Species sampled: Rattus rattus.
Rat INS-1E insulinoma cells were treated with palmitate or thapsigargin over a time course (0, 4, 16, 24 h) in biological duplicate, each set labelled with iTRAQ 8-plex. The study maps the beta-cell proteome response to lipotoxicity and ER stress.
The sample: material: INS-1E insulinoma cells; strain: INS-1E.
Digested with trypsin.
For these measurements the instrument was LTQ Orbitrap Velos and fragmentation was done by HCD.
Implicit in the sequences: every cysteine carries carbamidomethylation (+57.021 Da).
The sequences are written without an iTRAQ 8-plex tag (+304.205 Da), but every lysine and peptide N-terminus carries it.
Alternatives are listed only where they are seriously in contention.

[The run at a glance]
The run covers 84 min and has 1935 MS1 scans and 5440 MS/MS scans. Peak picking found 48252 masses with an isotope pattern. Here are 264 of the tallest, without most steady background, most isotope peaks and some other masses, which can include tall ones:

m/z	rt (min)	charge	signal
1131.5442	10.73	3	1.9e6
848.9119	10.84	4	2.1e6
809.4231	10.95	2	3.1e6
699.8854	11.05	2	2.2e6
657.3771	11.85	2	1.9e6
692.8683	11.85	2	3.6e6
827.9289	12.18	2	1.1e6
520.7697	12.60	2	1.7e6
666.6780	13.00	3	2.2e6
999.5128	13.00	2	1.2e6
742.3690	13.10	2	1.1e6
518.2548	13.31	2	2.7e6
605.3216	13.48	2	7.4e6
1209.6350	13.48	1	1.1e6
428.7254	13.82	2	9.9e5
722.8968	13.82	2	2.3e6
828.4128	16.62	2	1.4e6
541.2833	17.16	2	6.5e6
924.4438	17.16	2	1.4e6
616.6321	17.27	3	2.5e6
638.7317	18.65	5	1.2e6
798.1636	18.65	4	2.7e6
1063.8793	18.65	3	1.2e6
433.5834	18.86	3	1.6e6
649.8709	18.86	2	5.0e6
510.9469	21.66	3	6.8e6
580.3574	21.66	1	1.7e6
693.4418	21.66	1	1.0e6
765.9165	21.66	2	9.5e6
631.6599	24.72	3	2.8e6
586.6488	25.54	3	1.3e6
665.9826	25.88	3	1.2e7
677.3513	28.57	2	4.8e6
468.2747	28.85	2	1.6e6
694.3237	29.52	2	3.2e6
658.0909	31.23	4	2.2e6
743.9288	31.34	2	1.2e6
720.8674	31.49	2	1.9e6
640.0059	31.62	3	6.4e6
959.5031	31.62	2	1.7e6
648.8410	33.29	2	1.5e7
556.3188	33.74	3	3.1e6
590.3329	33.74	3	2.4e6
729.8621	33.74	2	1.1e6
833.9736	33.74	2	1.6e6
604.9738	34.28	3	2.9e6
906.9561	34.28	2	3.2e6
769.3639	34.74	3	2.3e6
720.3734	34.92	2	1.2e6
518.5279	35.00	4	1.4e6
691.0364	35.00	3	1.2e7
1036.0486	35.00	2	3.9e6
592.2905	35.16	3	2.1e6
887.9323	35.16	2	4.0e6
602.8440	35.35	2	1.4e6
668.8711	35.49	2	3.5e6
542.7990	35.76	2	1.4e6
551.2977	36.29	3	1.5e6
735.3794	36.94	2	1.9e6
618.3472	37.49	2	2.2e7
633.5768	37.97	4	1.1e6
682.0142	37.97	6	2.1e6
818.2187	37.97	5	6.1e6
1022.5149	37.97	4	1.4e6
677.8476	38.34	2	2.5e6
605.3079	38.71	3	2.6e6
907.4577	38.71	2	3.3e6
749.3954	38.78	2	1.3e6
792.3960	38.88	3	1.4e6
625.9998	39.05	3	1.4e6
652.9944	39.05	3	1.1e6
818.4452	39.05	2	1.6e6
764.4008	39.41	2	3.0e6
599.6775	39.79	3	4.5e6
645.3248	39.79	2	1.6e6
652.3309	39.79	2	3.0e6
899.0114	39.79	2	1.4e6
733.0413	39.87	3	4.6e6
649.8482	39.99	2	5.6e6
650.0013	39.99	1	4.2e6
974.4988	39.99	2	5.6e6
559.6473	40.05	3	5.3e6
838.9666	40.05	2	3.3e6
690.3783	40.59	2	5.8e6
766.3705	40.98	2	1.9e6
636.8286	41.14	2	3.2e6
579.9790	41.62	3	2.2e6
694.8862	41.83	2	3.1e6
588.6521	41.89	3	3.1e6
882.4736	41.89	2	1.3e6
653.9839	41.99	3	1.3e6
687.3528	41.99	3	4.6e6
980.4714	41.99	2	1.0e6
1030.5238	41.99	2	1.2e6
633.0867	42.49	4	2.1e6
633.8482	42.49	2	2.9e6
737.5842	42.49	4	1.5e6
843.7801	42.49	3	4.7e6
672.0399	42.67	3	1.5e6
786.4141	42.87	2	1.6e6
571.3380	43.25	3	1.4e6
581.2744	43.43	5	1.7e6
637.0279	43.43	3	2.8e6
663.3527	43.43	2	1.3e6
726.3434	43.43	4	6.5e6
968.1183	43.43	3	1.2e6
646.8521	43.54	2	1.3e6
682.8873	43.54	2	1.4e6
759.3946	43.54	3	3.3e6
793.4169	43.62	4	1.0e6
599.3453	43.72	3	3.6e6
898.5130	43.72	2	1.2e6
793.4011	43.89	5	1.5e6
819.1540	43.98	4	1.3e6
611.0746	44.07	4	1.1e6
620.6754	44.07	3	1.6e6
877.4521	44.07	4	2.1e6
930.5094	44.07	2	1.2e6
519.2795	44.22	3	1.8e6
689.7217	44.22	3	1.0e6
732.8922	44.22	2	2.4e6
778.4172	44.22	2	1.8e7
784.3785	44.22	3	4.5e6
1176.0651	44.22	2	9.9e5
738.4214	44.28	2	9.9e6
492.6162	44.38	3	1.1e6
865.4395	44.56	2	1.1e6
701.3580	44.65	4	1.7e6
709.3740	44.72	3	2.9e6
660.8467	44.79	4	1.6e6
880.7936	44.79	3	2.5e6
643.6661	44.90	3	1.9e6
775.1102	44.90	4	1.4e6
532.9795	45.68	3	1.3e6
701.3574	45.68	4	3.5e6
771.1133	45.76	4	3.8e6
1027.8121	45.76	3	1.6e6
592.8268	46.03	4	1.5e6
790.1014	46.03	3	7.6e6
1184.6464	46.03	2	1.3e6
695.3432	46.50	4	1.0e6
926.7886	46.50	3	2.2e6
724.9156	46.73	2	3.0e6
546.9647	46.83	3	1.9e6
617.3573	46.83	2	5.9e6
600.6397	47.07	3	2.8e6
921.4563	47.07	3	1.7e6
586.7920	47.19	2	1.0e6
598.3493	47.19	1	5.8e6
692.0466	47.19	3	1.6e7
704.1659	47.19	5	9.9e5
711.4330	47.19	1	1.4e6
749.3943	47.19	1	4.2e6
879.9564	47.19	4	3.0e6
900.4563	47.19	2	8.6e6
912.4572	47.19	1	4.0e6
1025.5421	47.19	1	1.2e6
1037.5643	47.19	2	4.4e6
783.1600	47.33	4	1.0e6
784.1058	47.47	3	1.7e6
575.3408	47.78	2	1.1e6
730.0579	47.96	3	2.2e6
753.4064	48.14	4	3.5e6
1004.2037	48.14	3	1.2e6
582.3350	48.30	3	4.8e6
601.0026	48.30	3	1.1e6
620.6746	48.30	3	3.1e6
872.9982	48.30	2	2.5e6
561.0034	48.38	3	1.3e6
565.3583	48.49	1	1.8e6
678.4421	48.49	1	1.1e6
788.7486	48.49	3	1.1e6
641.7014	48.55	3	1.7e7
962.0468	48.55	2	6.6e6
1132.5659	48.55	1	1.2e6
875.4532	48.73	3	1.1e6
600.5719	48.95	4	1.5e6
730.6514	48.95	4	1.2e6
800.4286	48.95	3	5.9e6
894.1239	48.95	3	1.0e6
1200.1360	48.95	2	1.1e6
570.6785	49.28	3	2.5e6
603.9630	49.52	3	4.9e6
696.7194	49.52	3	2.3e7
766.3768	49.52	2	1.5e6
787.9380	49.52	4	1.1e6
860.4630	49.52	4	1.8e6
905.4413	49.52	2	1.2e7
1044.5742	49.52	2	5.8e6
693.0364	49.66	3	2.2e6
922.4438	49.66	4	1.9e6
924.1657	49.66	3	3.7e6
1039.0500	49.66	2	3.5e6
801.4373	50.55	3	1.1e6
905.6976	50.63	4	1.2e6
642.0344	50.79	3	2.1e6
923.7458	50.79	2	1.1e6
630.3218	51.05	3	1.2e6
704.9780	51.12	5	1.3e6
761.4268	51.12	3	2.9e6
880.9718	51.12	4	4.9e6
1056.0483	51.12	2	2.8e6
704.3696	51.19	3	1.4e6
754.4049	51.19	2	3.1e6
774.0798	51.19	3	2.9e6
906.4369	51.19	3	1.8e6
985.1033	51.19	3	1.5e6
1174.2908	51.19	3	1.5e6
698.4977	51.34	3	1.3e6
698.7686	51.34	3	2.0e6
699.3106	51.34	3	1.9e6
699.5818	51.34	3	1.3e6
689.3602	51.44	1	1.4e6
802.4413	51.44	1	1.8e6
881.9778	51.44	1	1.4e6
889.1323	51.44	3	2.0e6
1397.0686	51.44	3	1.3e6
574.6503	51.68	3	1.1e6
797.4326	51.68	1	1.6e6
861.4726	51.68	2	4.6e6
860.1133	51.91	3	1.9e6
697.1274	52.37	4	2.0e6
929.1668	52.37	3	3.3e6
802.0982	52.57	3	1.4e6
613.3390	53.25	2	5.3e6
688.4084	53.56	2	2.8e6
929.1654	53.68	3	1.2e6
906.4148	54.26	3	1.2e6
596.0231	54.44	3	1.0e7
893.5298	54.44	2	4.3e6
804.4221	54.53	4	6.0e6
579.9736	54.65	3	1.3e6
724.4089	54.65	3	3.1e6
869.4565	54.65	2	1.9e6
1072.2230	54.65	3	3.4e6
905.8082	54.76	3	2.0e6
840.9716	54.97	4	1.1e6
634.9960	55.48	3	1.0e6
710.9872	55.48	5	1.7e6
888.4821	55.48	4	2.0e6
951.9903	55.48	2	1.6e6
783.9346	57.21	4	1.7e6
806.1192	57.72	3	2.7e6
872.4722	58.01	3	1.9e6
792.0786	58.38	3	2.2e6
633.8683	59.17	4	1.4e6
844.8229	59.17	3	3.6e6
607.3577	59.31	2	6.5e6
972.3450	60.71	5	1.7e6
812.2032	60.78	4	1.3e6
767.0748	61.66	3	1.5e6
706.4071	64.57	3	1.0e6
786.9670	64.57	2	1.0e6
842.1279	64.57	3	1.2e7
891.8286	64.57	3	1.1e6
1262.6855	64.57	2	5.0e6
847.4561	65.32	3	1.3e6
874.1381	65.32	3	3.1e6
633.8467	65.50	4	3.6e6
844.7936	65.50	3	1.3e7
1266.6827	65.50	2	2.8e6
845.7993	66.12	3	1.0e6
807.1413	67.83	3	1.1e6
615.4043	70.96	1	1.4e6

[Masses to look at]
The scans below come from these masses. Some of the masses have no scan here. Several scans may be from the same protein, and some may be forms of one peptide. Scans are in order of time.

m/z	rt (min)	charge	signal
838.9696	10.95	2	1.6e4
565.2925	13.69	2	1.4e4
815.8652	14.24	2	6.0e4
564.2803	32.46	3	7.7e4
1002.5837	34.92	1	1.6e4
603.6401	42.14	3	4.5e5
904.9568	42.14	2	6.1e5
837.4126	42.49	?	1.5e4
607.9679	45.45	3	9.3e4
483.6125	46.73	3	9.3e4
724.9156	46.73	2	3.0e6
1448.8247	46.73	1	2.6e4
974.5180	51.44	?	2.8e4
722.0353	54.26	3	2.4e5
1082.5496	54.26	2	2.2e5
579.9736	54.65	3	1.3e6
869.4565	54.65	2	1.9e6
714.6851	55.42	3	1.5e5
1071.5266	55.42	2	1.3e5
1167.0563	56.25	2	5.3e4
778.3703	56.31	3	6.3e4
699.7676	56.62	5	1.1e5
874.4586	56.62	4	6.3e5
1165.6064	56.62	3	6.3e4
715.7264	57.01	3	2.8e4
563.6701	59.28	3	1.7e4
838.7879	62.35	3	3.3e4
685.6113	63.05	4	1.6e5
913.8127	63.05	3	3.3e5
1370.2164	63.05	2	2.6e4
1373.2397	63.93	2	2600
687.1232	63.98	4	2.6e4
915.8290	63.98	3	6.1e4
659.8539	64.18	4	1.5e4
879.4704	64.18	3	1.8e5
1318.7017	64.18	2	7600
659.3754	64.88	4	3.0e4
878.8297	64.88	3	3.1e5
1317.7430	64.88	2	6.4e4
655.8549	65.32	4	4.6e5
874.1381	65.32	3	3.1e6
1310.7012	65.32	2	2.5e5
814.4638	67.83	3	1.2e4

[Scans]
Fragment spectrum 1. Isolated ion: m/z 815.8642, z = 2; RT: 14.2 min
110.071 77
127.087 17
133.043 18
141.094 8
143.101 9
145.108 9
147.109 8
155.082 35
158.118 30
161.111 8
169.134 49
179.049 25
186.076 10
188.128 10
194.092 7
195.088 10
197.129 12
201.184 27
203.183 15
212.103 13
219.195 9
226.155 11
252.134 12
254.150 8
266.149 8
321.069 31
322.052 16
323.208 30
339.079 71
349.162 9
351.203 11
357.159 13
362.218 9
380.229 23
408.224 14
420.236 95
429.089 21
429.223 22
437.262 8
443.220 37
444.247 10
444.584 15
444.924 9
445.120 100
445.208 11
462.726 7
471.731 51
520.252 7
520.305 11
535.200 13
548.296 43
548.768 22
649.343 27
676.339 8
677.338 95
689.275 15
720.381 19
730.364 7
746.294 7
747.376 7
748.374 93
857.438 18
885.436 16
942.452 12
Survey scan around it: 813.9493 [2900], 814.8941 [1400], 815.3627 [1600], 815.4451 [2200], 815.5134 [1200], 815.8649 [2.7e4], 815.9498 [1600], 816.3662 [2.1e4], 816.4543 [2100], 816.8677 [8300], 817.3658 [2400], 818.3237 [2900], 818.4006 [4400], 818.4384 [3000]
Explained peaks:
179.049,y1 +C
339.079,y2 +C
535.200,y4 +PV
689.275,y6 +PG
746.294,y7 +G
420.236,b1 +D
548.296,b2 +Q
677.338,b3 +E
748.374,b4 +A
885.436,b5 +H
942.452,b6 +G
471.731,b6++
520.252,b7++ +P
548.768,b8++ +G
321.069,y2-H2O
730.364,b4-H2O
462.726,b6-H2O++
520.305,a2
649.343,a3
720.381,a4
857.438,a5
127.087,internal GP-CO
155.082,internal GP
169.134,internal PV-CO
195.088,internal HG
197.129,internal PV
212.103,internal GPG
252.134,internal PGP
254.150,internal GPV
349.162,internal HGPG
351.203,internal PGPV
357.159,internal PVC
110.071,immonium H
133.043,immonium C(cam)
Peptide matches:
1) DQEAHGPGPVCC - 99%
Source protein: Tectonin beta-propeller repeat-containing protein 1 (Tecpr1, Q3ZBA0, Rattus norvegicus)

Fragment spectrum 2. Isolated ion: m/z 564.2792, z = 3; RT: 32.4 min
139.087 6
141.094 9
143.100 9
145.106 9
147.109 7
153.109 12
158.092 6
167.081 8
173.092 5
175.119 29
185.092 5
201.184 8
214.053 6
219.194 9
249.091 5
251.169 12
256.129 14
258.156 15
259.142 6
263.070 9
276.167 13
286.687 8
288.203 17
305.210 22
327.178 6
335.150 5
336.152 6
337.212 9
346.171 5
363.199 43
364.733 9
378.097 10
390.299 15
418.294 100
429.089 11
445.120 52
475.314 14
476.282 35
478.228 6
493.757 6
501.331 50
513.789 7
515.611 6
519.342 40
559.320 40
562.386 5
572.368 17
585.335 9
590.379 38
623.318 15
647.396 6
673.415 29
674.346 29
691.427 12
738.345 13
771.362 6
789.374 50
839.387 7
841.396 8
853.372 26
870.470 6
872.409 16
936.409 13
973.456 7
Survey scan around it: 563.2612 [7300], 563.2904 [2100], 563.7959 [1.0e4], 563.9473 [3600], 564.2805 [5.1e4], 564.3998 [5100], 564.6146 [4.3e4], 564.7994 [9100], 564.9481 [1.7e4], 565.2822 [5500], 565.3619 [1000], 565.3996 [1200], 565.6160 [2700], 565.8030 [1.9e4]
Explained peaks:
175.119,y1 +R
276.167,y2 +T
363.199,y3 +S
476.282,y4 +L
623.318,y5 +M(+15.99)
738.345,y6 +D
853.372,y7 +D
418.294,b1 +I
519.342,b2 +T
590.379,b3 +A
691.427,b4 +T
158.092,y1-NH3
258.156,y2-H2O
259.142,y2-NH3
346.171,y3-NH3
559.320,y5-CH4SO
674.346,y6-CH4SO
789.374,y7-CH4SO
936.409,y8-CH4SO
501.331,b2-H2O
572.368,b3-H2O
673.415,b4-H2O
390.299,a1
562.386,a3
173.092,internal TA
249.091,internal TM(+15.99)
263.070,internal M(+15.99)D
378.097,internal M(+15.99)DD
305.210,intact tag
Peptide matches:
1) ITATM(+15.99)DDM(+15.99)LSTR - 99%
Source protein: AT-rich interaction domain 1A (Arid1a, D4A3E3, Rattus norvegicus)

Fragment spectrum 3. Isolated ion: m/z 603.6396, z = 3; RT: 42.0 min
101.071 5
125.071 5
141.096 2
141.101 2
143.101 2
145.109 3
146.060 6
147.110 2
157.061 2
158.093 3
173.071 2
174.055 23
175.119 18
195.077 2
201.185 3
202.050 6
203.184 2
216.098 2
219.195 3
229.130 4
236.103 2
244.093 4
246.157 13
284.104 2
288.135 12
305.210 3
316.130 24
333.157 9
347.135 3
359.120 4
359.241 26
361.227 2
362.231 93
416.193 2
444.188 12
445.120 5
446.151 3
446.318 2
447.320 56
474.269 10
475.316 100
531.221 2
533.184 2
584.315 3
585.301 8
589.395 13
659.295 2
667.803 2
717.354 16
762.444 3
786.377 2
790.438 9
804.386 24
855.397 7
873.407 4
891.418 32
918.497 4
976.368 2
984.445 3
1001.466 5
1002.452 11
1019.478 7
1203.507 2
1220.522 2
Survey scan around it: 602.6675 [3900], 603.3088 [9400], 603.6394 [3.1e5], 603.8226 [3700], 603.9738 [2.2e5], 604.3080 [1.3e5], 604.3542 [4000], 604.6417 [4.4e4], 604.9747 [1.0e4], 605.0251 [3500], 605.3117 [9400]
Explained peaks:
175.119,y1 +R
246.157,y2 +A
359.241,y3 +I
474.269,y4 +D
717.354,y6 +DQ
804.386,y7 +S
891.418,y8 +S
1019.478,y9 +Q
667.803,y11++ +PW(+31.99)
362.231,b1 +G
475.316,b2 +L
790.438,b4 +PW(+31.99)
918.497,b5 +Q
158.093,y1-NH3
229.130,y2-NH3
584.315,y5-H2O
585.301,y5-NH3
786.377,y7-H2O
873.407,y8-H2O
1001.466,y9-H2O
1002.452,y9-NH3
1220.522,y10-NH3
659.295,y11-NH3++
447.320,a2
762.444,a4
216.098,internal QS
244.093,internal DQ
288.135,internal PW(+31.99)-CO
316.130,internal PW(+31.99)
347.135,internal W(+31.99)Q
359.120,internal DQD
444.188,internal PW(+31.99)Q
446.151,internal SDQD
531.221,internal PW(+31.99)QS
101.071,immonium Q
305.210,intact tag
Peptide matches:
1) GLPW(+31.99)QSSDQDIAR - 90%
Source protein: Epithelial splicing regulatory protein 1 (Esrp1, B2RYD2, Rattus norvegicus)

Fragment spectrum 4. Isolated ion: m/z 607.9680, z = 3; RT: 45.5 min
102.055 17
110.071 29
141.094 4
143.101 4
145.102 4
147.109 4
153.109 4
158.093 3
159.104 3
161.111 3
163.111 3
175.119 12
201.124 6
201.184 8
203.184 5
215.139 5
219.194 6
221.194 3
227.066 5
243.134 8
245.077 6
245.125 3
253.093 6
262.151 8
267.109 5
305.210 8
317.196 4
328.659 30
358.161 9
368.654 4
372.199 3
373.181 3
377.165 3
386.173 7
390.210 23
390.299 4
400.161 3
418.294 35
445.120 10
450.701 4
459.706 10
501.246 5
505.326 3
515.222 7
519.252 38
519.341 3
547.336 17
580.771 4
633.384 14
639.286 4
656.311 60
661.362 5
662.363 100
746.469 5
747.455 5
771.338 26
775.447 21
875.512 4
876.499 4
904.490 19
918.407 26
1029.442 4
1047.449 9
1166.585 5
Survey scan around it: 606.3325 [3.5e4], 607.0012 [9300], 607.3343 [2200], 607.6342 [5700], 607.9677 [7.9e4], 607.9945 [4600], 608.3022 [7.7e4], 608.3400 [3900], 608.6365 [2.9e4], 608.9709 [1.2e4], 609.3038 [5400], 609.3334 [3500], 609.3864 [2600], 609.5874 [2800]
Explained peaks:
175.119,y1 +R
262.151,y2 +S
390.210,y3 +Q
519.252,y4 +E
656.311,y5 +H
328.659,y5++
771.338,y6 +D
386.173,y6++
918.407,y7 +F
459.706,y7++
1047.449,y8 +E
580.771,y9++ +L
418.294,b1 +L
547.336,b2 +E
662.363,b3 +D
775.447,b4 +L
904.490,b5 +E
1166.585,b7 +FD
158.093,y1-NH3
245.125,y2-NH3
372.199,y3-H2O
373.181,y3-NH3
501.246,y4-H2O
639.286,y5-NH3
377.165,y6-H2O++
450.701,y7-H2O++
1029.442,y8-H2O
515.222,y8-H2O++
390.299,a1
519.341,a2
747.455,a4
876.499,a5
215.139,internal LE-CO
227.066,internal ED-H2O
243.134,internal LE
245.077,internal ED
253.093,internal DH
267.109,internal HE
358.161,internal EDL
400.161,internal FDH
102.055,immonium E
110.071,immonium H
305.210,intact tag
Peptide matches:
1) LEDLEFDHEQSR - 99%
Source protein: BICD cargo adaptor 1 (Bicd1, A0A8I5ZKI9, Rattus norvegicus)

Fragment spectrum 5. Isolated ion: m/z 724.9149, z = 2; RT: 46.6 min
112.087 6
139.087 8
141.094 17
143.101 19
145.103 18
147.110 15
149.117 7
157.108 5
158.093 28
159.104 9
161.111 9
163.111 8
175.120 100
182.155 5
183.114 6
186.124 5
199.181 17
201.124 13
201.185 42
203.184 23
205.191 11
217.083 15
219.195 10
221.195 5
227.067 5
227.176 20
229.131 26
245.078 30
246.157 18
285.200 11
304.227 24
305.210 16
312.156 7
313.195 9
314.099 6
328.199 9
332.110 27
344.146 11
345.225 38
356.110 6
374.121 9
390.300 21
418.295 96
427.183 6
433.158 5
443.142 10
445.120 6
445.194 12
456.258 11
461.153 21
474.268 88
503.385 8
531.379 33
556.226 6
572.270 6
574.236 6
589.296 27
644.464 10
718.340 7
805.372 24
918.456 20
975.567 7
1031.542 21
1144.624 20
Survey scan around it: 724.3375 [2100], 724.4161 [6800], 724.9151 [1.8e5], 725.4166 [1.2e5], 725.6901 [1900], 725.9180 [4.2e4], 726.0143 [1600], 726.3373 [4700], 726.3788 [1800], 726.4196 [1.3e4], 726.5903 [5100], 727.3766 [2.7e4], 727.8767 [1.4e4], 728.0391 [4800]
Explained peaks:
175.120,y1 +R
246.157,y2 +A
345.225,y3 +V
474.268,y4 +E
589.296,y5 +D
718.340,y6 +E
805.372,y7 +S
918.456,y8 +L
1031.542,y9 +L
418.295,b1 +L
531.379,b2 +L
644.464,b3 +L
975.567,b6 +SED
157.108,y1-H2O
158.093,y1-NH3
229.131,y2-NH3
328.199,y3-NH3
456.258,y4-H2O
572.270,y5-NH3
390.300,a1
503.385,a2
183.114,internal LS-H2O
199.181,internal LL-CO
201.124,internal LS
217.083,internal SE
227.067,internal ED-H2O
227.176,internal LL
245.078,internal ED
314.099,internal SED-H2O
332.110,internal SED
344.146,internal DEV
356.110,internal EDE-H2O
374.121,internal EDE
445.194,internal LSED
461.153,internal SEDE
112.087,immonium R-NH3
305.210,intact tag
Peptide matches:
1) LLLSEDEVAR - 99%
Source protein: Phosphopantothenate--cysteine ligase (Ppcs, D4A6X7, Rattus norvegicus)

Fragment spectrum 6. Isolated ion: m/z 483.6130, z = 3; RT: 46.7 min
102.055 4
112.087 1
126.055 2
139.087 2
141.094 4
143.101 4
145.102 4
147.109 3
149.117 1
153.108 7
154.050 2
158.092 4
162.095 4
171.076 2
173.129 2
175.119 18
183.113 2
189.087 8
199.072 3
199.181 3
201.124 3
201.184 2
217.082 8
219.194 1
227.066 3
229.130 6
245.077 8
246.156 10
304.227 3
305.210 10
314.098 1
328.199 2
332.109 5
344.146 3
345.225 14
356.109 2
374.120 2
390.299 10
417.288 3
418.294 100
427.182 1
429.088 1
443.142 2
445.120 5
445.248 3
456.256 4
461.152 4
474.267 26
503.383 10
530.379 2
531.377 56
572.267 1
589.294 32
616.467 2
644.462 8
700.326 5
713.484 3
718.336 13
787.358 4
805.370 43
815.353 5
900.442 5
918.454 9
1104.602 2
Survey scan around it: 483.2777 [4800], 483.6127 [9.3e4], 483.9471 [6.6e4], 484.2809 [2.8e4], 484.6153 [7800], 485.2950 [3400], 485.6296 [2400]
The same neutral mass as scan 5, in a different charge state and at about the same time. The peaks in common include that scan's y1, y2, y3, y4, y5, y6, y7 and y8.
Explained peaks:
175.119,y1 +R
246.156,y2 +A
345.225,y3 +V
474.267,y4 +E
589.294,y5 +D
718.336,y6 +E
805.370,y7 +S
918.454,y8 +L
418.294,b1 +L
531.377,b2 +L
644.462,b3 +L
1104.602,b7
158.092,y1-NH3
229.130,y2-NH3
328.199,y3-NH3
456.256,y4-H2O
572.267,y5-NH3
700.326,y6-H2O
787.358,y7-H2O
900.442,y8-H2O
713.484,b4-H2O
390.299,a1
503.383,a2
616.467,a3
173.129,internal LS-CO
183.113,internal LS-H2O
189.087,internal SE-CO
199.072,internal SE-H2O
201.124,internal LS
217.082,internal SE
227.066,internal ED-H2O
245.077,internal ED
314.098,internal SED-H2O
332.109,internal SED
344.146,internal DEV
356.109,internal EDE-H2O
374.120,internal EDE
461.152,internal SEDE
102.055,immonium E
112.087,immonium R-NH3
305.210,intact tag
Peptide matches:
1) LLLSEDEVAR - 99%
Source protein: Phosphopantothenate--cysteine ligase (Ppcs, D4A6X7, Rattus norvegicus)

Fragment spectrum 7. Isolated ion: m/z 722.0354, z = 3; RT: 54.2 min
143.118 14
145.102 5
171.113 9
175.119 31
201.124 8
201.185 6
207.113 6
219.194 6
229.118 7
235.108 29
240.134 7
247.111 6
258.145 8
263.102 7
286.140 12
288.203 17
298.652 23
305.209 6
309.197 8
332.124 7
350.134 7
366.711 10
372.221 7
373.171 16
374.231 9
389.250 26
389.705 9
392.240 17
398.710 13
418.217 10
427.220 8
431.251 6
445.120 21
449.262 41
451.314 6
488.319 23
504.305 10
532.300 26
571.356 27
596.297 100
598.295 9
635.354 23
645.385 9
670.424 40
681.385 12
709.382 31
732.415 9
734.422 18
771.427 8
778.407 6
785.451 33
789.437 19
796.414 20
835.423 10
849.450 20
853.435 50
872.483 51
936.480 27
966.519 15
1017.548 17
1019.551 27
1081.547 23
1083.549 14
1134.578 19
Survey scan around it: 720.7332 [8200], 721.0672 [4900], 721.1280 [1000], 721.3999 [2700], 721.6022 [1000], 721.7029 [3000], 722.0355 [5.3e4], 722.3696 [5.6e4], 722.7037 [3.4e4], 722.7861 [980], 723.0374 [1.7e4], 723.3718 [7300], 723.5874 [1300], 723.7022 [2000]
Explained peaks:
175.119,y1 +R
288.203,y2 +I
389.250,y3 +T
488.319,y4 +V
635.354,y5 +M(+15.99)
734.422,y6 +V
849.450,y7 +D
936.480,y8 +S
1083.549,y9 +F
392.240,b1 +S
449.262,b2 +G
596.297,b3 +M(+15.99)
709.382,b4 +I
796.414,b5 +S
853.435,b6 +G
966.519,b7 +L
1081.547,b8 +D
372.221,y3-NH3
571.356,y5-CH4SO
670.424,y6-CH4SO
785.451,y7-CH4SO
872.483,y8-CH4SO
1019.551,y9-CH4SO
1134.578,y10-CH4SO
431.251,b2-H2O
532.300,b3-CH4SO
645.385,b4-CH4SO
732.415,b5-CH4SO
778.407,b5-H2O
789.437,b6-CH4SO
835.423,b6-H2O
1017.548,b8-CH4SO
681.385,a4
143.118,internal GL-CO
171.113,internal GL
201.124,internal IS
207.113,internal FS-CO
229.118,internal LD
235.108,internal FS
240.134,internal ISG-H2O
247.111,internal VM(+15.99)
258.145,internal ISG
263.102,internal DF
286.140,internal GLD
332.124,internal DFS-H2O
350.134,internal DFS
373.171,internal SGLD
305.209,intact tag
Peptide matches:
1) SGM(+15.99)ISGLDFSDVM(+15.99)VTIR - 99%
Source protein: Electrogenic aspartate/glutamate antiporter SLC25A12, mitochondrial (Slc25a12, F1LX07, Rattus norvegicus)

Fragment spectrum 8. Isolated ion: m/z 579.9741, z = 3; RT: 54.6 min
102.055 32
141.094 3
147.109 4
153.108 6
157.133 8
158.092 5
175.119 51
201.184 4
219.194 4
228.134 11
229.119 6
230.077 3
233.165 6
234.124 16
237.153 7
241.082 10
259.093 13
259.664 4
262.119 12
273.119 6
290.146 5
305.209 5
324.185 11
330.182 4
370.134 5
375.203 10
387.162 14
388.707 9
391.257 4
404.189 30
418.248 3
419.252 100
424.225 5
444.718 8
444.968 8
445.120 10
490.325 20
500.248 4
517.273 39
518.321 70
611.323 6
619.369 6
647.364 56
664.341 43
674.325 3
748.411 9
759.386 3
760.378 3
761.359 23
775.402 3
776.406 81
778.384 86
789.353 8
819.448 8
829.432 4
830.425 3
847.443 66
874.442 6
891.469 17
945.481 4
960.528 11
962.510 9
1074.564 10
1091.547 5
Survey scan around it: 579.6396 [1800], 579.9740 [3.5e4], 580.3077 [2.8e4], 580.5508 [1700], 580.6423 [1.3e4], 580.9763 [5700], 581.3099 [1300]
Explained peaks:
175.119,y1 +R
290.146,y2 +D
404.189,y3 +N
517.273,y4 +I
664.341,y5 +F
778.384,y6 +N
891.469,y7 +I
962.510,y8 +A
1091.547,y9 +E
419.252,b1 +N
518.321,b2 +V
647.364,b3 +E
776.406,b4 +E
847.443,b5 +A
960.528,b6 +I
1074.564,b7 +N
158.092,y1-NH3
273.119,y2-NH3
387.162,y3-NH3
500.248,y4-NH3
760.378,y6-H2O
761.359,y6-NH3
874.442,y7-NH3
945.481,y8-NH3
759.386,b4-NH3
829.432,b5-H2O
830.425,b5-NH3
391.257,a1
490.325,a2
619.369,a3
748.411,a4
819.448,a5
228.134,internal IN
229.119,internal VE
230.077,internal ND
234.124,internal NF-CO
241.082,internal EE-H2O
259.093,internal EE
262.119,internal NF
375.203,internal INF
102.055,immonium E
305.209,intact tag
Peptide matches:
1) NVEEAINFINDR - 99%
Source protein: Aldehyde dehydrogenase family 3 member A2 (Aldh3a2, P30839, Rattus norvegicus)

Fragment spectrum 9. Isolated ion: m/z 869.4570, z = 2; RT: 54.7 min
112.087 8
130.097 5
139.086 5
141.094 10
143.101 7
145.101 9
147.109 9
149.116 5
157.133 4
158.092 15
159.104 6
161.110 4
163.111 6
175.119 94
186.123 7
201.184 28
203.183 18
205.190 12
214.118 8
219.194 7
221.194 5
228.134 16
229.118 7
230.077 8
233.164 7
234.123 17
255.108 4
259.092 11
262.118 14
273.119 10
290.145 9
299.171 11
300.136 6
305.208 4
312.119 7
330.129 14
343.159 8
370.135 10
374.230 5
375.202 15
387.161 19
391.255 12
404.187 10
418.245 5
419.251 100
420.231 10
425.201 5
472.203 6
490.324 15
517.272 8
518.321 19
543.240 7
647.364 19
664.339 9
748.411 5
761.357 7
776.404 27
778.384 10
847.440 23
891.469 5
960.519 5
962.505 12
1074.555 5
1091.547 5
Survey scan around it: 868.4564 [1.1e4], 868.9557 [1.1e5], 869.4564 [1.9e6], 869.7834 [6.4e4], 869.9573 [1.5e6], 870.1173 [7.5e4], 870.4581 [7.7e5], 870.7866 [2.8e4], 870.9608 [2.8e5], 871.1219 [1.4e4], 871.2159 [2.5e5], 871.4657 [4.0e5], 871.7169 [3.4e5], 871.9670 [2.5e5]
Same neutral mass as scan 8, in a different charge state and at about the same time. The peaks in common include that scan's y2, y3, y4, y5, y6, y7, y8 and y9.
Explained peaks:
175.119,y1 +R
290.145,y2 +D
404.187,y3 +N
517.272,y4 +I
664.339,y5 +F
778.384,y6 +N
891.469,y7 +I
962.505,y8 +A
1091.547,y9 +E
419.251,b1 +N
518.321,b2 +V
647.364,b3 +E
776.404,b4 +E
847.440,b5 +A
960.519,b6 +I
1074.555,b7 +N
158.092,y1-NH3
273.119,y2-NH3
387.161,y3-NH3
761.357,y6-NH3
391.255,a1
490.324,a2
748.411,a4
228.134,internal IN
229.118,internal VE
230.077,internal ND
234.123,internal NF-CO
259.092,internal EE
262.118,internal NF
299.171,internal AIN
312.119,internal EEA-H2O
330.129,internal EEA
343.159,internal IND
375.202,internal INF
112.087,immonium R-NH3
305.208,intact tag
Peptide matches:
1) NVEEAINFINDR - 99%
Source protein: Aldehyde dehydrogenase family 3 member A2 (Aldh3a2, P30839, Rattus norvegicus)

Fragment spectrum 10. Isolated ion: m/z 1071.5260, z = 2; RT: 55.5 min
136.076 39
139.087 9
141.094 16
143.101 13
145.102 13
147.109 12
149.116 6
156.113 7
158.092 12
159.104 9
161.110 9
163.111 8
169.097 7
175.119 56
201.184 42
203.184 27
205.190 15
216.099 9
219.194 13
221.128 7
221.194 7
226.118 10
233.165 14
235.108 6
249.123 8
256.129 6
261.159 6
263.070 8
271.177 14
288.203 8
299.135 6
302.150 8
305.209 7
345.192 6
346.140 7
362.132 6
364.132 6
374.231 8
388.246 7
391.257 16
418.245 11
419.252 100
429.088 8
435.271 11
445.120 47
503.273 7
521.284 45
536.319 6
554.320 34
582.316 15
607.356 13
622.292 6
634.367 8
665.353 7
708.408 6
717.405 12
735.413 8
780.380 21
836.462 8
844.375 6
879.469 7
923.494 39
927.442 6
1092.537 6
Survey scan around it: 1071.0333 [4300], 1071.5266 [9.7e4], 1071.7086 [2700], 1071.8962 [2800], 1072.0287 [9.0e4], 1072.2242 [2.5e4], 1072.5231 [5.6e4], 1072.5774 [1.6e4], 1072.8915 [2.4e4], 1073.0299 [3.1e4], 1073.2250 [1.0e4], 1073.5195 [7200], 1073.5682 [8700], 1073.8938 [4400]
Explained peaks:
175.119,y1 +R
288.203,y2 +I
435.271,y3 +F
536.319,y4 +T
607.356,y5 +A
708.408,y6 +T
836.462,y7 +Q
923.494,y8 +S
419.252,b1 +N
582.316,b2 +Y
844.375,b4 +M(+15.99)D
158.092,y1-NH3
271.177,y2-NH3
418.245,y3-NH3
665.353,b3-CH4SO
780.380,b4-CH4SO
927.442,b5-CH4SO
391.257,a1
554.320,a2
216.099,internal SQ
221.128,internal TF-CO
233.165,internal FL-CO
249.123,internal TF
261.159,internal FL
263.070,internal M(+15.99)D
136.076,immonium Y
305.209,intact tag
Peptide matches:
1) NYM(+15.99)DFLDSQTATFIR - 99%
Source protein: Elongator complex protein 1 (Elp1, Q8VHU4, Rattus norvegicus)

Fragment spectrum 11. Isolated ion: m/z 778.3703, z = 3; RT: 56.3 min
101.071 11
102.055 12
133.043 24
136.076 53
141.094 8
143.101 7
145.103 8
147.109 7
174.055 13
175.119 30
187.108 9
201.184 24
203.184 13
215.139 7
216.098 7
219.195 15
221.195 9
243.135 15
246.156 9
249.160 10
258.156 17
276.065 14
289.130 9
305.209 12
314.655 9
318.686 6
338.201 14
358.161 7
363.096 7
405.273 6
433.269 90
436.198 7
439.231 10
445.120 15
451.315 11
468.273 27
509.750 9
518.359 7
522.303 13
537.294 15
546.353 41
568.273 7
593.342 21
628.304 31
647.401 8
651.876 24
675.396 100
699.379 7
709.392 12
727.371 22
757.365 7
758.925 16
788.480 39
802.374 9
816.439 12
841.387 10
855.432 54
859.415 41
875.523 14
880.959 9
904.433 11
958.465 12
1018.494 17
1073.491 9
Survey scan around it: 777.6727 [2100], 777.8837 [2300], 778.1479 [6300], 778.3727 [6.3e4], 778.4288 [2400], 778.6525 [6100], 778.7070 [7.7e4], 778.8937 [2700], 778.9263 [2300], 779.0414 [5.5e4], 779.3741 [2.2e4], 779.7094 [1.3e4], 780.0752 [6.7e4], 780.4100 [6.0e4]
Explained peaks:
175.119,y1 +R
439.231,y3 +YT
568.273,y4 +E
802.374,y6 +SF
958.465,y8 +VG
1073.491,y9 +D
468.273,b1 +Y
628.304,b2 +C
727.371,b3 +V
855.432,b4 +Q
1018.494,b5 +Y
258.156,y2-H2O
841.387,y7-H2O
699.379,a3
358.161,internal LED
101.071,immonium Q
102.055,immonium E
133.043,immonium C(cam)
136.076,immonium Y
305.209,intact tag
Peptide matches:
1) YCVQYLEDVGSFEYTR - 99%
Source protein: Geranylgeranyl pyrophosphate synthase (Ggps1, Q6F596, Rattus norvegicus)

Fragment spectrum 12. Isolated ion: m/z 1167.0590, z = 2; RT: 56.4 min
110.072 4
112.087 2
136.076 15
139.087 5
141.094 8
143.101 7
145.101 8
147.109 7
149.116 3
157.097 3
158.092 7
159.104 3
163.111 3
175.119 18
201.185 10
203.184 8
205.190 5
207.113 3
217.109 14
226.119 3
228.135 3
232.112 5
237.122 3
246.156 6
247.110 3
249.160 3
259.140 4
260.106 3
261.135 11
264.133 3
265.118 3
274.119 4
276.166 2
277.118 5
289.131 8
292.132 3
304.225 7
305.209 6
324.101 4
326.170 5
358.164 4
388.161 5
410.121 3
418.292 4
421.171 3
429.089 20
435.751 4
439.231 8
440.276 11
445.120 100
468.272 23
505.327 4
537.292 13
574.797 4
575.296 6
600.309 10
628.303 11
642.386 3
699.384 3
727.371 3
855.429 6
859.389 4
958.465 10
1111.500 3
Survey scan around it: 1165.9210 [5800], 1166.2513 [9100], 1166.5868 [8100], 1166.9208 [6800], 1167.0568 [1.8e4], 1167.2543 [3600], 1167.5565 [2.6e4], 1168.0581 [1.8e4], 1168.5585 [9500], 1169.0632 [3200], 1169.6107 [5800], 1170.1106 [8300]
Same neutral mass as scan 11, at another charge and at about the same time. Shared peaks include that scan's b1, b2, b3, b4, y1, y3 and y8.
Explained peaks:
175.119,y1 +R
276.166,y2 +T
439.231,y3 +Y
859.389,y7
958.465,y8 +V
468.272,b1 +Y
628.303,b2 +C
727.371,b3 +V
855.429,b4 +Q
158.092,y1-NH3
259.140,y2-NH3
440.276,a1
600.309,a2
699.384,a3
274.119,internal GSF-H2O
292.132,internal GSF
358.164,internal LED
388.161,internal CVQ
421.171,internal GSFE
112.087,immonium R-NH3
136.076,immonium Y
305.209,intact tag
Peptide matches:
1) YCVQYLEDVGSFEYTR - 99%
Source protein: Geranylgeranyl pyrophosphate synthase (Ggps1, Q6F596, Rattus norvegicus)

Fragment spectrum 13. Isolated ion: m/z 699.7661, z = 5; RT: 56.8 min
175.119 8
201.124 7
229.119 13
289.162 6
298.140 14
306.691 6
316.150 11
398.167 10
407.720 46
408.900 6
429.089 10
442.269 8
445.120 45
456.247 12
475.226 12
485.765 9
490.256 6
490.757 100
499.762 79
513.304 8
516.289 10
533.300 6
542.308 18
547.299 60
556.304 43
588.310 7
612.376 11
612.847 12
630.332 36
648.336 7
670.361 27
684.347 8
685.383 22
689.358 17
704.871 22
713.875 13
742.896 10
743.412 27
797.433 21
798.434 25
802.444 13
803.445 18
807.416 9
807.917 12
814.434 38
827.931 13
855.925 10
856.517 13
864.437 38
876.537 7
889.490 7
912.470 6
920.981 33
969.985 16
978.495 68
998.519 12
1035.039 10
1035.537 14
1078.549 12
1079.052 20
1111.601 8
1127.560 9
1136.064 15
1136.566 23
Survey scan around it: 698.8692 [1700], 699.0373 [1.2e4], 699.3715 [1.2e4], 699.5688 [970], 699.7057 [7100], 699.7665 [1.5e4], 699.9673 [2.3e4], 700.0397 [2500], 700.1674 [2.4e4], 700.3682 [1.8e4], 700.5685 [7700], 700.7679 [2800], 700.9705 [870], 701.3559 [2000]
Explained peaks:
175.119,y1 +R
289.162,y2 +N
516.289,y4 +NI
630.332,y5 +N
743.412,y6 +I
685.383,y11++
742.896,y12++ +D
807.416,y13++ +E
864.437,y14++ +N
920.981,y15++ +L
978.495,y16++ +D
1035.039,y17++ +L
1078.549,y18++ +S
1136.064,y19++ +D
442.269,b1 +H
513.304,b2 +A
612.376,b3 +V
306.691,b3++
814.434,b5 +SD
407.720,b5++
456.247,b6++ +P
998.519,b7 +S
499.762,b7++
1111.601,b8 +I
556.304,b8++
612.847,b9++ +L
670.361,b10++ +D
713.875,b11++ +S
827.931,b13++ +LD
855.925,y14-NH3++
912.470,y15-NH3++
969.985,y16-NH3++
1127.560,y19-NH3++
490.757,b7-H2O++
547.299,b8-H2O++
704.871,b11-H2O++
201.124,internal SI
229.119,internal LD
298.140,internal LDS-H2O
316.150,internal LDS
807.917,y13++ isotope
1035.537,y17++ isotope
1079.052,y18++ isotope
1136.566,y19++ isotope
Peptide matches:
1) HAVSDPSILDSLDLNEDEREVLINNINR - 99%
Source protein: Eukaryotic translation initiation factor 2 subunit 1 (Eif2s1, P68101, Rattus norvegicus)

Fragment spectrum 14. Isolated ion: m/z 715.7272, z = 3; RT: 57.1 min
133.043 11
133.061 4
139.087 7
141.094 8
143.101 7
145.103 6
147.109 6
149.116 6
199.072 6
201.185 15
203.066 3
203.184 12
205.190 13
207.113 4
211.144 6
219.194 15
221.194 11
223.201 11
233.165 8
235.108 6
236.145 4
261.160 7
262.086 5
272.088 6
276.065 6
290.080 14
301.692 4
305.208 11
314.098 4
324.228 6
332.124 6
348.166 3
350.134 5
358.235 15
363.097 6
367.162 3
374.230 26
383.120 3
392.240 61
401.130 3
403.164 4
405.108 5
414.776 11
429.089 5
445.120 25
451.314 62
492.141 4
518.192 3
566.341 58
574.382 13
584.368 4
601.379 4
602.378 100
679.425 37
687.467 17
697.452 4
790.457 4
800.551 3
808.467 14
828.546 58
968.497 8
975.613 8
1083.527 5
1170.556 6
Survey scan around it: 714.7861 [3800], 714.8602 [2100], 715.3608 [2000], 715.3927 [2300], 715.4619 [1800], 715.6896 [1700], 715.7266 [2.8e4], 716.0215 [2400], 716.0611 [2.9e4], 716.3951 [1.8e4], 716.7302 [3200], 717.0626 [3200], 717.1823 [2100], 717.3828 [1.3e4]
Explained peaks:
451.314,y1 +K
566.341,y2 +D
679.425,y3 +L
808.467,y4 +E
968.497,y5 +C
1083.527,y6 +D
1170.556,y7 +S
392.240,b1 +S
602.378,b3 +PL
828.546,b5 +II
975.613,b6 +F
790.457,y4-H2O
584.368,b3-H2O
697.452,b4-H2O
574.382,a3
800.551,a5
203.066,internal SD
207.113,internal FS-CO
211.144,internal PL
233.165,internal IF-CO
235.108,internal FS
261.160,internal IF
262.086,internal CE-CO
276.065,internal DC
290.080,internal CE
324.228,internal PLI
332.124,internal FSD-H2O
350.134,internal FSD
363.097,internal SDC
403.164,internal CEL
405.108,internal DCE
492.141,internal SDCE
518.192,internal DCEL
133.043,immonium C(cam)
305.208,intact tag
Peptide matches:
1) SPLIIFSDCELDK - 99%
Source protein: 10-formyltetrahydrofolate dehydrogenase (Aldh1l2, A0A8I5ZRH3, Rattus norvegicus)

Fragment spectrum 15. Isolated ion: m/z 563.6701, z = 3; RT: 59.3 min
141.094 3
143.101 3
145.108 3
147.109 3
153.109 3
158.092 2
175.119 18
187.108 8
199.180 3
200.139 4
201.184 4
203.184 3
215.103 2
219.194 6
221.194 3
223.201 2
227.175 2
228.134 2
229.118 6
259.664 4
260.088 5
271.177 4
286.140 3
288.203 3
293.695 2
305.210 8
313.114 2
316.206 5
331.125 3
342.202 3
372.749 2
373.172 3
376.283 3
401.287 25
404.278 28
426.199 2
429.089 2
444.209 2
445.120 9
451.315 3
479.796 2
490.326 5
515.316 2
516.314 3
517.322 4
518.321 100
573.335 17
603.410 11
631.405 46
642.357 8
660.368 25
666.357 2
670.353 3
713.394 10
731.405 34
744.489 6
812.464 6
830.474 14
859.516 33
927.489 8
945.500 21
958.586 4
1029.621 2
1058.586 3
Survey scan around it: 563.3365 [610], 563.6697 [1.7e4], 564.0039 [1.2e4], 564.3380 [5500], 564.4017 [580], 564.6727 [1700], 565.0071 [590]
Explained peaks:
175.119,y1 +R
288.203,y2 +I
401.287,y3 +L
516.314,y4 +D
573.335,y5 +G
660.368,y6 +S
731.405,y7 +A
830.474,y8 +V
945.500,y9 +D
1058.586,y10 +L
404.278,b1 +V
518.321,b2 +N
631.405,b3 +I
744.489,b4 +L
859.516,b5 +D
958.586,b6 +V
1029.621,b7 +A
158.092,y1-NH3
271.177,y2-NH3
642.357,y6-H2O
713.394,y7-H2O
812.464,y8-H2O
927.489,y9-H2O
376.283,a1
490.326,a2
603.410,a3
187.108,internal DV-CO
199.180,internal IL-CO
200.139,internal NI-CO
215.103,internal DV
227.175,internal IL
228.134,internal NI
229.118,internal LD
260.088,internal SGD
286.140,internal DVA
331.125,internal ASGD
342.202,internal ILD
373.172,internal DVAS
305.210,intact tag
Peptide matches:
1) VNILDVASGDLIR - 90%
Source protein: Transducin beta-like protein 3 (Tbl3, Q5U2W5, Rattus norvegicus)

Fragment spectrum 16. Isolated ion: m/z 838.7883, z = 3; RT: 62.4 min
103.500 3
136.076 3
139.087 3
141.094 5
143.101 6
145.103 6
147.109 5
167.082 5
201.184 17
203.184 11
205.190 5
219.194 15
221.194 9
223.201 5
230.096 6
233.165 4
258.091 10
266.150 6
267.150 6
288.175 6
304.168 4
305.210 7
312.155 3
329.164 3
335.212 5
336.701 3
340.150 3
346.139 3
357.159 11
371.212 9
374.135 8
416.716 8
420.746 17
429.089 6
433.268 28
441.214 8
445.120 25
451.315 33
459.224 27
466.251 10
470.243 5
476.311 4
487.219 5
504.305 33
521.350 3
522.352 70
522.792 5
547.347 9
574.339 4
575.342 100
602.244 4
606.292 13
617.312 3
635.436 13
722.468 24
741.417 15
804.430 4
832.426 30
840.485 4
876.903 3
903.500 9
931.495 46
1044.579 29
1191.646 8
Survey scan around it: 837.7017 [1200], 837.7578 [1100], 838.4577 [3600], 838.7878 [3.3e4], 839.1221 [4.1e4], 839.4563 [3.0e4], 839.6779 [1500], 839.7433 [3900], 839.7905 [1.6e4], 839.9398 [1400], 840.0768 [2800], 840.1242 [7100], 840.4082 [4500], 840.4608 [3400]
Explained peaks:
451.315,y1 +K
522.352,y2 +A
635.436,y3 +I
722.468,y4 +S
433.268,b1 +Q
504.305,b2 +A
575.342,b3 +A
832.426,b5 +PC
931.495,b6 +V
1044.579,b7 +L
1191.646,b8 +F
476.311,a2
547.347,a3
804.430,a5
903.500,a6
230.096,internal PC-CO
258.091,internal PC
340.150,internal D(-18.01)EL
357.159,internal PCV
374.135,internal FD(-18.01)E
470.243,internal PCVL
487.219,internal FD(-18.01)EL
617.312,internal PCVLF
305.210,intact tag
Peptide matches:
1) QAAPCVLFFD(-18.01)ELDSIAK - 35%
2) QAAPCVLFFDELD(-18.01)SIAK - 35%
3) QAAPCVLFFDE(-18.01)LDSIAK - 20%
The site of the modification is ambiguous.
Source protein: Transitional endoplasmic reticulum ATPase (Vcp, P46462, Rattus norvegicus)

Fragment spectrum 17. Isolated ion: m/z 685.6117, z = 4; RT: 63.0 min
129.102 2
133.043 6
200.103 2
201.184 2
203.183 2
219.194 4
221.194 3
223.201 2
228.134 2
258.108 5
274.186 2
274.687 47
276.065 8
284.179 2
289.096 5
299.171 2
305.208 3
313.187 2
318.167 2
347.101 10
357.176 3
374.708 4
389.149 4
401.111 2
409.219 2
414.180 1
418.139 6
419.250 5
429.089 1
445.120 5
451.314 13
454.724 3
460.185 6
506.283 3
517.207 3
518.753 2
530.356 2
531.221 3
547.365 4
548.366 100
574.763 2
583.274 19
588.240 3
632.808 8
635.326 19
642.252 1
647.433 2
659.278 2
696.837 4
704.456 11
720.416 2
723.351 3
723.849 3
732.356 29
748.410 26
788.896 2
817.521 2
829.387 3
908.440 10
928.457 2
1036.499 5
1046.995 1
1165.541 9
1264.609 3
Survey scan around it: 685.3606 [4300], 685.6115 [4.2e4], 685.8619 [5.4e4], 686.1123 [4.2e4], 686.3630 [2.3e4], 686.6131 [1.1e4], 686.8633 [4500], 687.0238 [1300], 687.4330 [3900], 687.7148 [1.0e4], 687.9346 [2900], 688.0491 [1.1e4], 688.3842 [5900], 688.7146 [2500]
Explained peaks:
451.314,y1 +K
548.366,y2 +P
274.687,y2++
647.433,y3 +V
704.456,y4 +G
419.250,b1 +N
506.283,b2 +S
635.326,b3 +E
748.410,b4 +I
908.440,b5 +C
1036.499,b6 +Q
1165.541,b7 +E
1264.609,b8 +V
530.356,y2-H2O
720.416,a4
200.103,internal QA
228.134,internal VQ
258.108,internal QE
276.065,internal CD
289.096,internal CQ
299.171,internal VQA
313.187,internal QAI
347.101,internal CDA
357.176,internal QEV
389.149,internal ICD
418.139,internal CQE
460.185,internal AICD
517.207,internal CQEV
531.221,internal EICQ
133.043,immonium C(cam)
305.208,intact tag
Peptide matches:
1) NSEICQEVQAICDALGVPK - 99%
Source protein: Family with sequence similarity 98, member B (Fam98b, D4AE02, Rattus norvegicus)

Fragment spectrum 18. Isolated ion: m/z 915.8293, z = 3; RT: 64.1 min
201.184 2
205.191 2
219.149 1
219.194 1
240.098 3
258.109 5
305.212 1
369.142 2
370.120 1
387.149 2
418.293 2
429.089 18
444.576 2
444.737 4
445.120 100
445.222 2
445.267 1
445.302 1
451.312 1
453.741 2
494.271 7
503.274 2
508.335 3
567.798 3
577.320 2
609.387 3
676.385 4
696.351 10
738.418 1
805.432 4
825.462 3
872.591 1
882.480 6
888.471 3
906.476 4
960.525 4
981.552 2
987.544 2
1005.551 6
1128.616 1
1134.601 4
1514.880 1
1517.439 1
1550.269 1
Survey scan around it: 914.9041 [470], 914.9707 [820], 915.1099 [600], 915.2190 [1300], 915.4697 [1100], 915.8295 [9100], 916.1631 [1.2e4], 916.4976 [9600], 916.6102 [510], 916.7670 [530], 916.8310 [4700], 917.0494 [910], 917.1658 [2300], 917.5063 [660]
Explained peaks:
451.312,y1 +K
508.335,y2 +G
609.387,y3 +T
738.418,y4 +E
825.462,y5 +S
882.480,y6 +G
981.552,y7 +V
1128.616,y8 +F
577.320,b3 +NSA
676.385,b4 +V
805.432,b5 +E
906.476,b6 +T
1005.551,b7 +V
1134.601,b8 +E
888.471,b6-H2O
987.544,b7-H2O
369.142,internal EQE-H2O
387.149,internal EQE
305.212,intact tag
Peptide matches:
1) NSAVETVEQELLFVGSETGK - 99%
Source protein: Probable ATP-dependent RNA helicase DDX52 (Ddx52, Q99PT0, Rattus norvegicus)

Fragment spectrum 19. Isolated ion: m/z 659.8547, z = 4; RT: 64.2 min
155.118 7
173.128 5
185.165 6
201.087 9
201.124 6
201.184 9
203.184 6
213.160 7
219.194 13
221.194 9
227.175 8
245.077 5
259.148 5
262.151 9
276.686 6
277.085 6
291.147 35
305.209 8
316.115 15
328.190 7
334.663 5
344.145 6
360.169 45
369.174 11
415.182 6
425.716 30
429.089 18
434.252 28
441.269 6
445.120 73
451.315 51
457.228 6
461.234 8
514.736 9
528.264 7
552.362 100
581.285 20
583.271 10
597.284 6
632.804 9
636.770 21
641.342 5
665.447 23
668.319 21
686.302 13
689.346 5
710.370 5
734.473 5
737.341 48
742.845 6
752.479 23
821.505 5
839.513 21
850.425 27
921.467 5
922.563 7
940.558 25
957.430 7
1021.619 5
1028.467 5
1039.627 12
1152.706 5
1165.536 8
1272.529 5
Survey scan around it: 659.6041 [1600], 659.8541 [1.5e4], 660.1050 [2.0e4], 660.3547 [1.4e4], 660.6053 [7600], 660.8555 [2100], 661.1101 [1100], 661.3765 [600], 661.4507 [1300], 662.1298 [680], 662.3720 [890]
Explained peaks:
451.315,y1 +K
552.362,y2 +T
276.686,y2++
665.447,y3 +L
752.479,y4 +S
839.513,y5 +S
940.558,y6 +T
1039.627,y7 +V
1152.706,y8 +I
434.252,b1 +E
597.284,b2 +M(+31.99)
957.430,b5 +SCI
1028.467,b6 +A
1272.529,b8 +ED
734.473,y4-H2O
821.505,y5-H2O
1021.619,y7-H2O
316.115,internal AED
328.190,internal DVI
344.145,internal EDV
415.182,internal AEDV
441.269,internal DVII
457.228,internal EDVI
305.209,intact tag
Peptide matches:
1) EM(+31.99)SCIAEDVIIVTSSLTK - 90%
Source protein: Coatomer subunit gamma-1 (Copg1, Q4AEF8, Rattus norvegicus)

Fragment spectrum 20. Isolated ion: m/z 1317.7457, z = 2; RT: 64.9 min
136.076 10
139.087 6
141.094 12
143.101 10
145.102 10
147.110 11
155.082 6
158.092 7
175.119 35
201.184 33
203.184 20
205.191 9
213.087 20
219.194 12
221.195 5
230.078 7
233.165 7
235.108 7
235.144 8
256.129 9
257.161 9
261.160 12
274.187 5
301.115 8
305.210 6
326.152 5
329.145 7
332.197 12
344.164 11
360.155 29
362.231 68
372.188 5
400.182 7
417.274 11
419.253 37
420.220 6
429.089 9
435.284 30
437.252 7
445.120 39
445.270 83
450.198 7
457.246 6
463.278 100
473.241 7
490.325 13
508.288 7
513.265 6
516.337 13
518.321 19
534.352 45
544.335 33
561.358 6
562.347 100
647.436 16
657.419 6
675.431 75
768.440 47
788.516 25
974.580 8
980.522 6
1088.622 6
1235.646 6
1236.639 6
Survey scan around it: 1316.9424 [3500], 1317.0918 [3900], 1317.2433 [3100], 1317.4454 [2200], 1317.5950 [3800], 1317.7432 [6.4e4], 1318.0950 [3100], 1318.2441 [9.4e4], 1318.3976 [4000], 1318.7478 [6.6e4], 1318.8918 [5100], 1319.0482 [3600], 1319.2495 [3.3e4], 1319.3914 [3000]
Explained peaks:
175.119,y1 +R
274.187,y2 +V
437.252,y3 +Y
508.288,y4 +A
768.440,y6 +FL
980.522,y8 +PD
1235.646,y11 +PGT
362.231,b1 +G
463.278,b2 +T
562.347,b3 +V
675.431,b4 +L
788.516,b5 +L
974.580,b7 +AD
1088.622,b8 +N
158.092,y1-NH3
257.161,y2-NH3
420.220,y3-NH3
445.270,b2-H2O
544.335,b3-H2O
657.419,b4-H2O
435.284,a2
534.352,a3
647.436,a4
155.082,internal PG
213.087,internal PD
230.078,internal DN
233.165,internal FL-CO
235.108,internal AY
256.129,internal PGT
261.160,internal FL
301.115,internal ADN
329.145,internal DNV
332.197,internal FLA
360.155,internal PDF
400.182,internal ADNV
473.241,internal PDFL
136.076,immonium Y
305.210,intact tag
1236.639,y11 isotope
Peptide matches:
1) GTVLLADNVIVPGTPDFLAYVR - 99%
Source protein: Catechol O-methyltransferase (Comt, P22734, Rattus norvegicus)

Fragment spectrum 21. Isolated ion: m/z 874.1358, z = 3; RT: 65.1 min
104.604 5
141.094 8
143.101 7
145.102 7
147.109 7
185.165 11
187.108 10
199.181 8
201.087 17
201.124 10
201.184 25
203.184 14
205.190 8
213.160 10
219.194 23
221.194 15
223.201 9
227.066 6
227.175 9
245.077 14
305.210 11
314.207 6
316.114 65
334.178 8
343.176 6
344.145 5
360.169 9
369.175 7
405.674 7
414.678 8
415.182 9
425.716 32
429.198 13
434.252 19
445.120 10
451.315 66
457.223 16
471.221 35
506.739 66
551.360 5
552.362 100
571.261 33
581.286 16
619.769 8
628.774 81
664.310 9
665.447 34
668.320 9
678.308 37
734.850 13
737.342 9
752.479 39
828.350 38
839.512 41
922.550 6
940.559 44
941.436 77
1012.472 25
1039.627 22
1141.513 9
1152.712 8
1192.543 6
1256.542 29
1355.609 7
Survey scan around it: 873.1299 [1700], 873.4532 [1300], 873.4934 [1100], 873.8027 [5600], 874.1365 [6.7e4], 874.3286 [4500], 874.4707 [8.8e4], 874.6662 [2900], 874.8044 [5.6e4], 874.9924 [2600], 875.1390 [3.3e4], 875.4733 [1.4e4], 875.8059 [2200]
Against scan 19, the neutral mass is about 16.00 Da lighter. The peaks in common include that scan's y1, y2, y3, y4, y5, y6, y7 and y8. Shifted by that mass: scan 19's b2 to 581.286, b5 to 941.436, b6 to 1012.472, b8 to 1256.542.
Explained peaks:
451.315,y1 +K
552.362,y2 +T
665.447,y3 +L
752.479,y4 +S
839.512,y5 +S
940.559,y6 +T
1039.627,y7 +V
1152.712,y8 +I
434.252,b1 +E
581.286,b2 +M(+15.99)
668.320,b3 +S
828.350,b4 +C
941.436,b5 +I
1012.472,b6 +A
1141.513,b7 +E
1256.542,b8 +D
1355.609,b9 +V
922.550,y6-H2O
1192.543,b8-CH4SO
185.165,internal VI-CO
199.181,internal II-CO
201.087,internal AE
201.124,internal VT
213.160,internal VI
227.066,internal ED-H2O
227.175,internal II
245.077,internal ED
314.207,internal IVT
316.114,internal AED
344.145,internal EDV
415.182,internal AEDV
429.198,internal IAED
457.223,internal EDVI
305.210,intact tag
Peptide matches:
1) EM(+15.99)SCIAEDVIIVTSSLTK - 99%
Source protein: Coatomer subunit gamma-1 (Copg1, Q4AEF8, Rattus norvegicus)

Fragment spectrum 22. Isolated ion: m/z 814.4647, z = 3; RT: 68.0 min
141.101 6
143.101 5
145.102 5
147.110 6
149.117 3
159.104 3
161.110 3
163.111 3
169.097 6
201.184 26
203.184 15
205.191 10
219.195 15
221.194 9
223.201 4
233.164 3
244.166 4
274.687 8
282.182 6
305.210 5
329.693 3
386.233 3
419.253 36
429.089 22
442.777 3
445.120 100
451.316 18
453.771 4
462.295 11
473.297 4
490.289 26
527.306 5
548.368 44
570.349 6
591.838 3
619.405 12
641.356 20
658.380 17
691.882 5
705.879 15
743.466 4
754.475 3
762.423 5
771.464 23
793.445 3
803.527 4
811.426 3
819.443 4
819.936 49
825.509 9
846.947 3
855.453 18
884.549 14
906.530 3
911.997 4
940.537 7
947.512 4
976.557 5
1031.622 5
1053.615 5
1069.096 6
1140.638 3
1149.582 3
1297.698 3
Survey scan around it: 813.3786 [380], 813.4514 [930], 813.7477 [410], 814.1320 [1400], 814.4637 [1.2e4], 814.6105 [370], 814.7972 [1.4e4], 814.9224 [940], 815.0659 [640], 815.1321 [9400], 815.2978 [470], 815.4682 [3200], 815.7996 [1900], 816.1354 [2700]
Explained peaks: nothing assigned
Peptide matches: unidentified

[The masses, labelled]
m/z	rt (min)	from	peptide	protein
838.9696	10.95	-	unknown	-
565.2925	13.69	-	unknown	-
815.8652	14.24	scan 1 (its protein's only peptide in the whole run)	DQEAHGPGPVCC	Tecpr1 (rests on one peptide)
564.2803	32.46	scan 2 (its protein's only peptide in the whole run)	ITATM(+15.99)DDM(+15.99)LSTR	Arid1a (rests on one peptide)
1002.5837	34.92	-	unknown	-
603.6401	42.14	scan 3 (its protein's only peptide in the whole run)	GLPW(+31.99)QSSDQDIAR	Esrp1 (rests on one peptide)
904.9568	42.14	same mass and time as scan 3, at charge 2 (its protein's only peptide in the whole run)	GLPW(+31.99)QSSDQDIAR	Esrp1 (rests on one peptide)
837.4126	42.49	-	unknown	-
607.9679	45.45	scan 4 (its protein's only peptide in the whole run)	LEDLEFDHEQSR	Bicd1 (rests on one peptide)
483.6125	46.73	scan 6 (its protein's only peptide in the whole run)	LLLSEDEVAR	Ppcs (rests on one peptide)
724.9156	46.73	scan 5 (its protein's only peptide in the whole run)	LLLSEDEVAR	Ppcs (rests on one peptide)
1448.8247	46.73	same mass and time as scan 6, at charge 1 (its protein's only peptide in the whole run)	LLLSEDEVAR	Ppcs (rests on one peptide)
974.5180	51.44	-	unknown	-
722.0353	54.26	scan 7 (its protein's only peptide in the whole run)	SGM(+15.99)ISGLDFSDVM(+15.99)VTIR	Slc25a12 (rests on one peptide)
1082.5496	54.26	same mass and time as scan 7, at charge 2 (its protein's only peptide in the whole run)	SGM(+15.99)ISGLDFSDVM(+15.99)VTIR	Slc25a12 (rests on one peptide)
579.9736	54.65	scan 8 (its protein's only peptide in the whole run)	NVEEAINFINDR	Aldh3a2 (rests on one peptide)
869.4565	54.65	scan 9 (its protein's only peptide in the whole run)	NVEEAINFINDR	Aldh3a2 (rests on one peptide)
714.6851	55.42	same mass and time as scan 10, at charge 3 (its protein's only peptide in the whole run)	NYM(+15.99)DFLDSQTATFIR	Elp1 (rests on one peptide)
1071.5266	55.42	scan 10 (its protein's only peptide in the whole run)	NYM(+15.99)DFLDSQTATFIR	Elp1 (rests on one peptide)
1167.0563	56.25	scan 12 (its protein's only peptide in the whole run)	YCVQYLEDVGSFEYTR	Ggps1 (rests on one peptide)
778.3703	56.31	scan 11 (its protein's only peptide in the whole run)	YCVQYLEDVGSFEYTR	Ggps1 (rests on one peptide)
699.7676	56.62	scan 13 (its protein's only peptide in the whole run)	HAVSDPSILDSLDLNEDEREVLINNINR	Eif2s1 (rests on one peptide)
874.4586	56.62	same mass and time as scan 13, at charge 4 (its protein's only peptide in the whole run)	HAVSDPSILDSLDLNEDEREVLINNINR	Eif2s1 (rests on one peptide)
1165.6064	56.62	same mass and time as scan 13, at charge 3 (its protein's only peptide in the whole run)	HAVSDPSILDSLDLNEDEREVLINNINR	Eif2s1 (rests on one peptide)
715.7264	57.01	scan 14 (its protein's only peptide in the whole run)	SPLIIFSDCELDK	Aldh1l2 (rests on one peptide)
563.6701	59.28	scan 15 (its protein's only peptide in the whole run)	VNILDVASGDLIR	Tbl3 (rests on one peptide)
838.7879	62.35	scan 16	QAAPCVLFFD(-18.01)ELDSIAK (site uncertain)	Vcp
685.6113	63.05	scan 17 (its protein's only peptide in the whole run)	NSEICQEVQAICDALGVPK	Fam98b (rests on one peptide)
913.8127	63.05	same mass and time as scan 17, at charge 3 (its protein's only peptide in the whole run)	NSEICQEVQAICDALGVPK	Fam98b (rests on one peptide)
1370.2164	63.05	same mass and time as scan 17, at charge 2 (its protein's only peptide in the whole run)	NSEICQEVQAICDALGVPK	Fam98b (rests on one peptide)
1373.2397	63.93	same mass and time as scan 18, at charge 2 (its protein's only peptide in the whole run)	NSAVETVEQELLFVGSETGK	Ddx52 (rests on one peptide)
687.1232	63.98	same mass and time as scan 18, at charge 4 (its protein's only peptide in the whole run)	NSAVETVEQELLFVGSETGK	Ddx52 (rests on one peptide)
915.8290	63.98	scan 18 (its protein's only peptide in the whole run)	NSAVETVEQELLFVGSETGK	Ddx52 (rests on one peptide)
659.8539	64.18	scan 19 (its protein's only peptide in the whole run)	EM(+31.99)SCIAEDVIIVTSSLTK	Copg1 (rests on one peptide)
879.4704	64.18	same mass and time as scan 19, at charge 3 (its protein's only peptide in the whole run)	EM(+31.99)SCIAEDVIIVTSSLTK	Copg1 (rests on one peptide)
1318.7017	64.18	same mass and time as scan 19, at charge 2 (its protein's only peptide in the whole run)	EM(+31.99)SCIAEDVIIVTSSLTK	Copg1 (rests on one peptide)
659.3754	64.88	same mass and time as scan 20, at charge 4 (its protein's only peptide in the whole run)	GTVLLADNVIVPGTPDFLAYVR	Comt (rests on one peptide)
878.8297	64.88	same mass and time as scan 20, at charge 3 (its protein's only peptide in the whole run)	GTVLLADNVIVPGTPDFLAYVR	Comt (rests on one peptide)
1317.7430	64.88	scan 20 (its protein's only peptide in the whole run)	GTVLLADNVIVPGTPDFLAYVR	Comt (rests on one peptide)
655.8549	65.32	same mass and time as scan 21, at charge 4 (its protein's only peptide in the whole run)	EM(+15.99)SCIAEDVIIVTSSLTK	Copg1 (rests on one peptide)
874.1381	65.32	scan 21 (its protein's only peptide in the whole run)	EM(+15.99)SCIAEDVIIVTSSLTK	Copg1 (rests on one peptide)
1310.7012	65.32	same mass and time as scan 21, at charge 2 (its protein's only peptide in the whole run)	EM(+15.99)SCIAEDVIIVTSSLTK	Copg1 (rests on one peptide)
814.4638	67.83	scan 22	unknown	-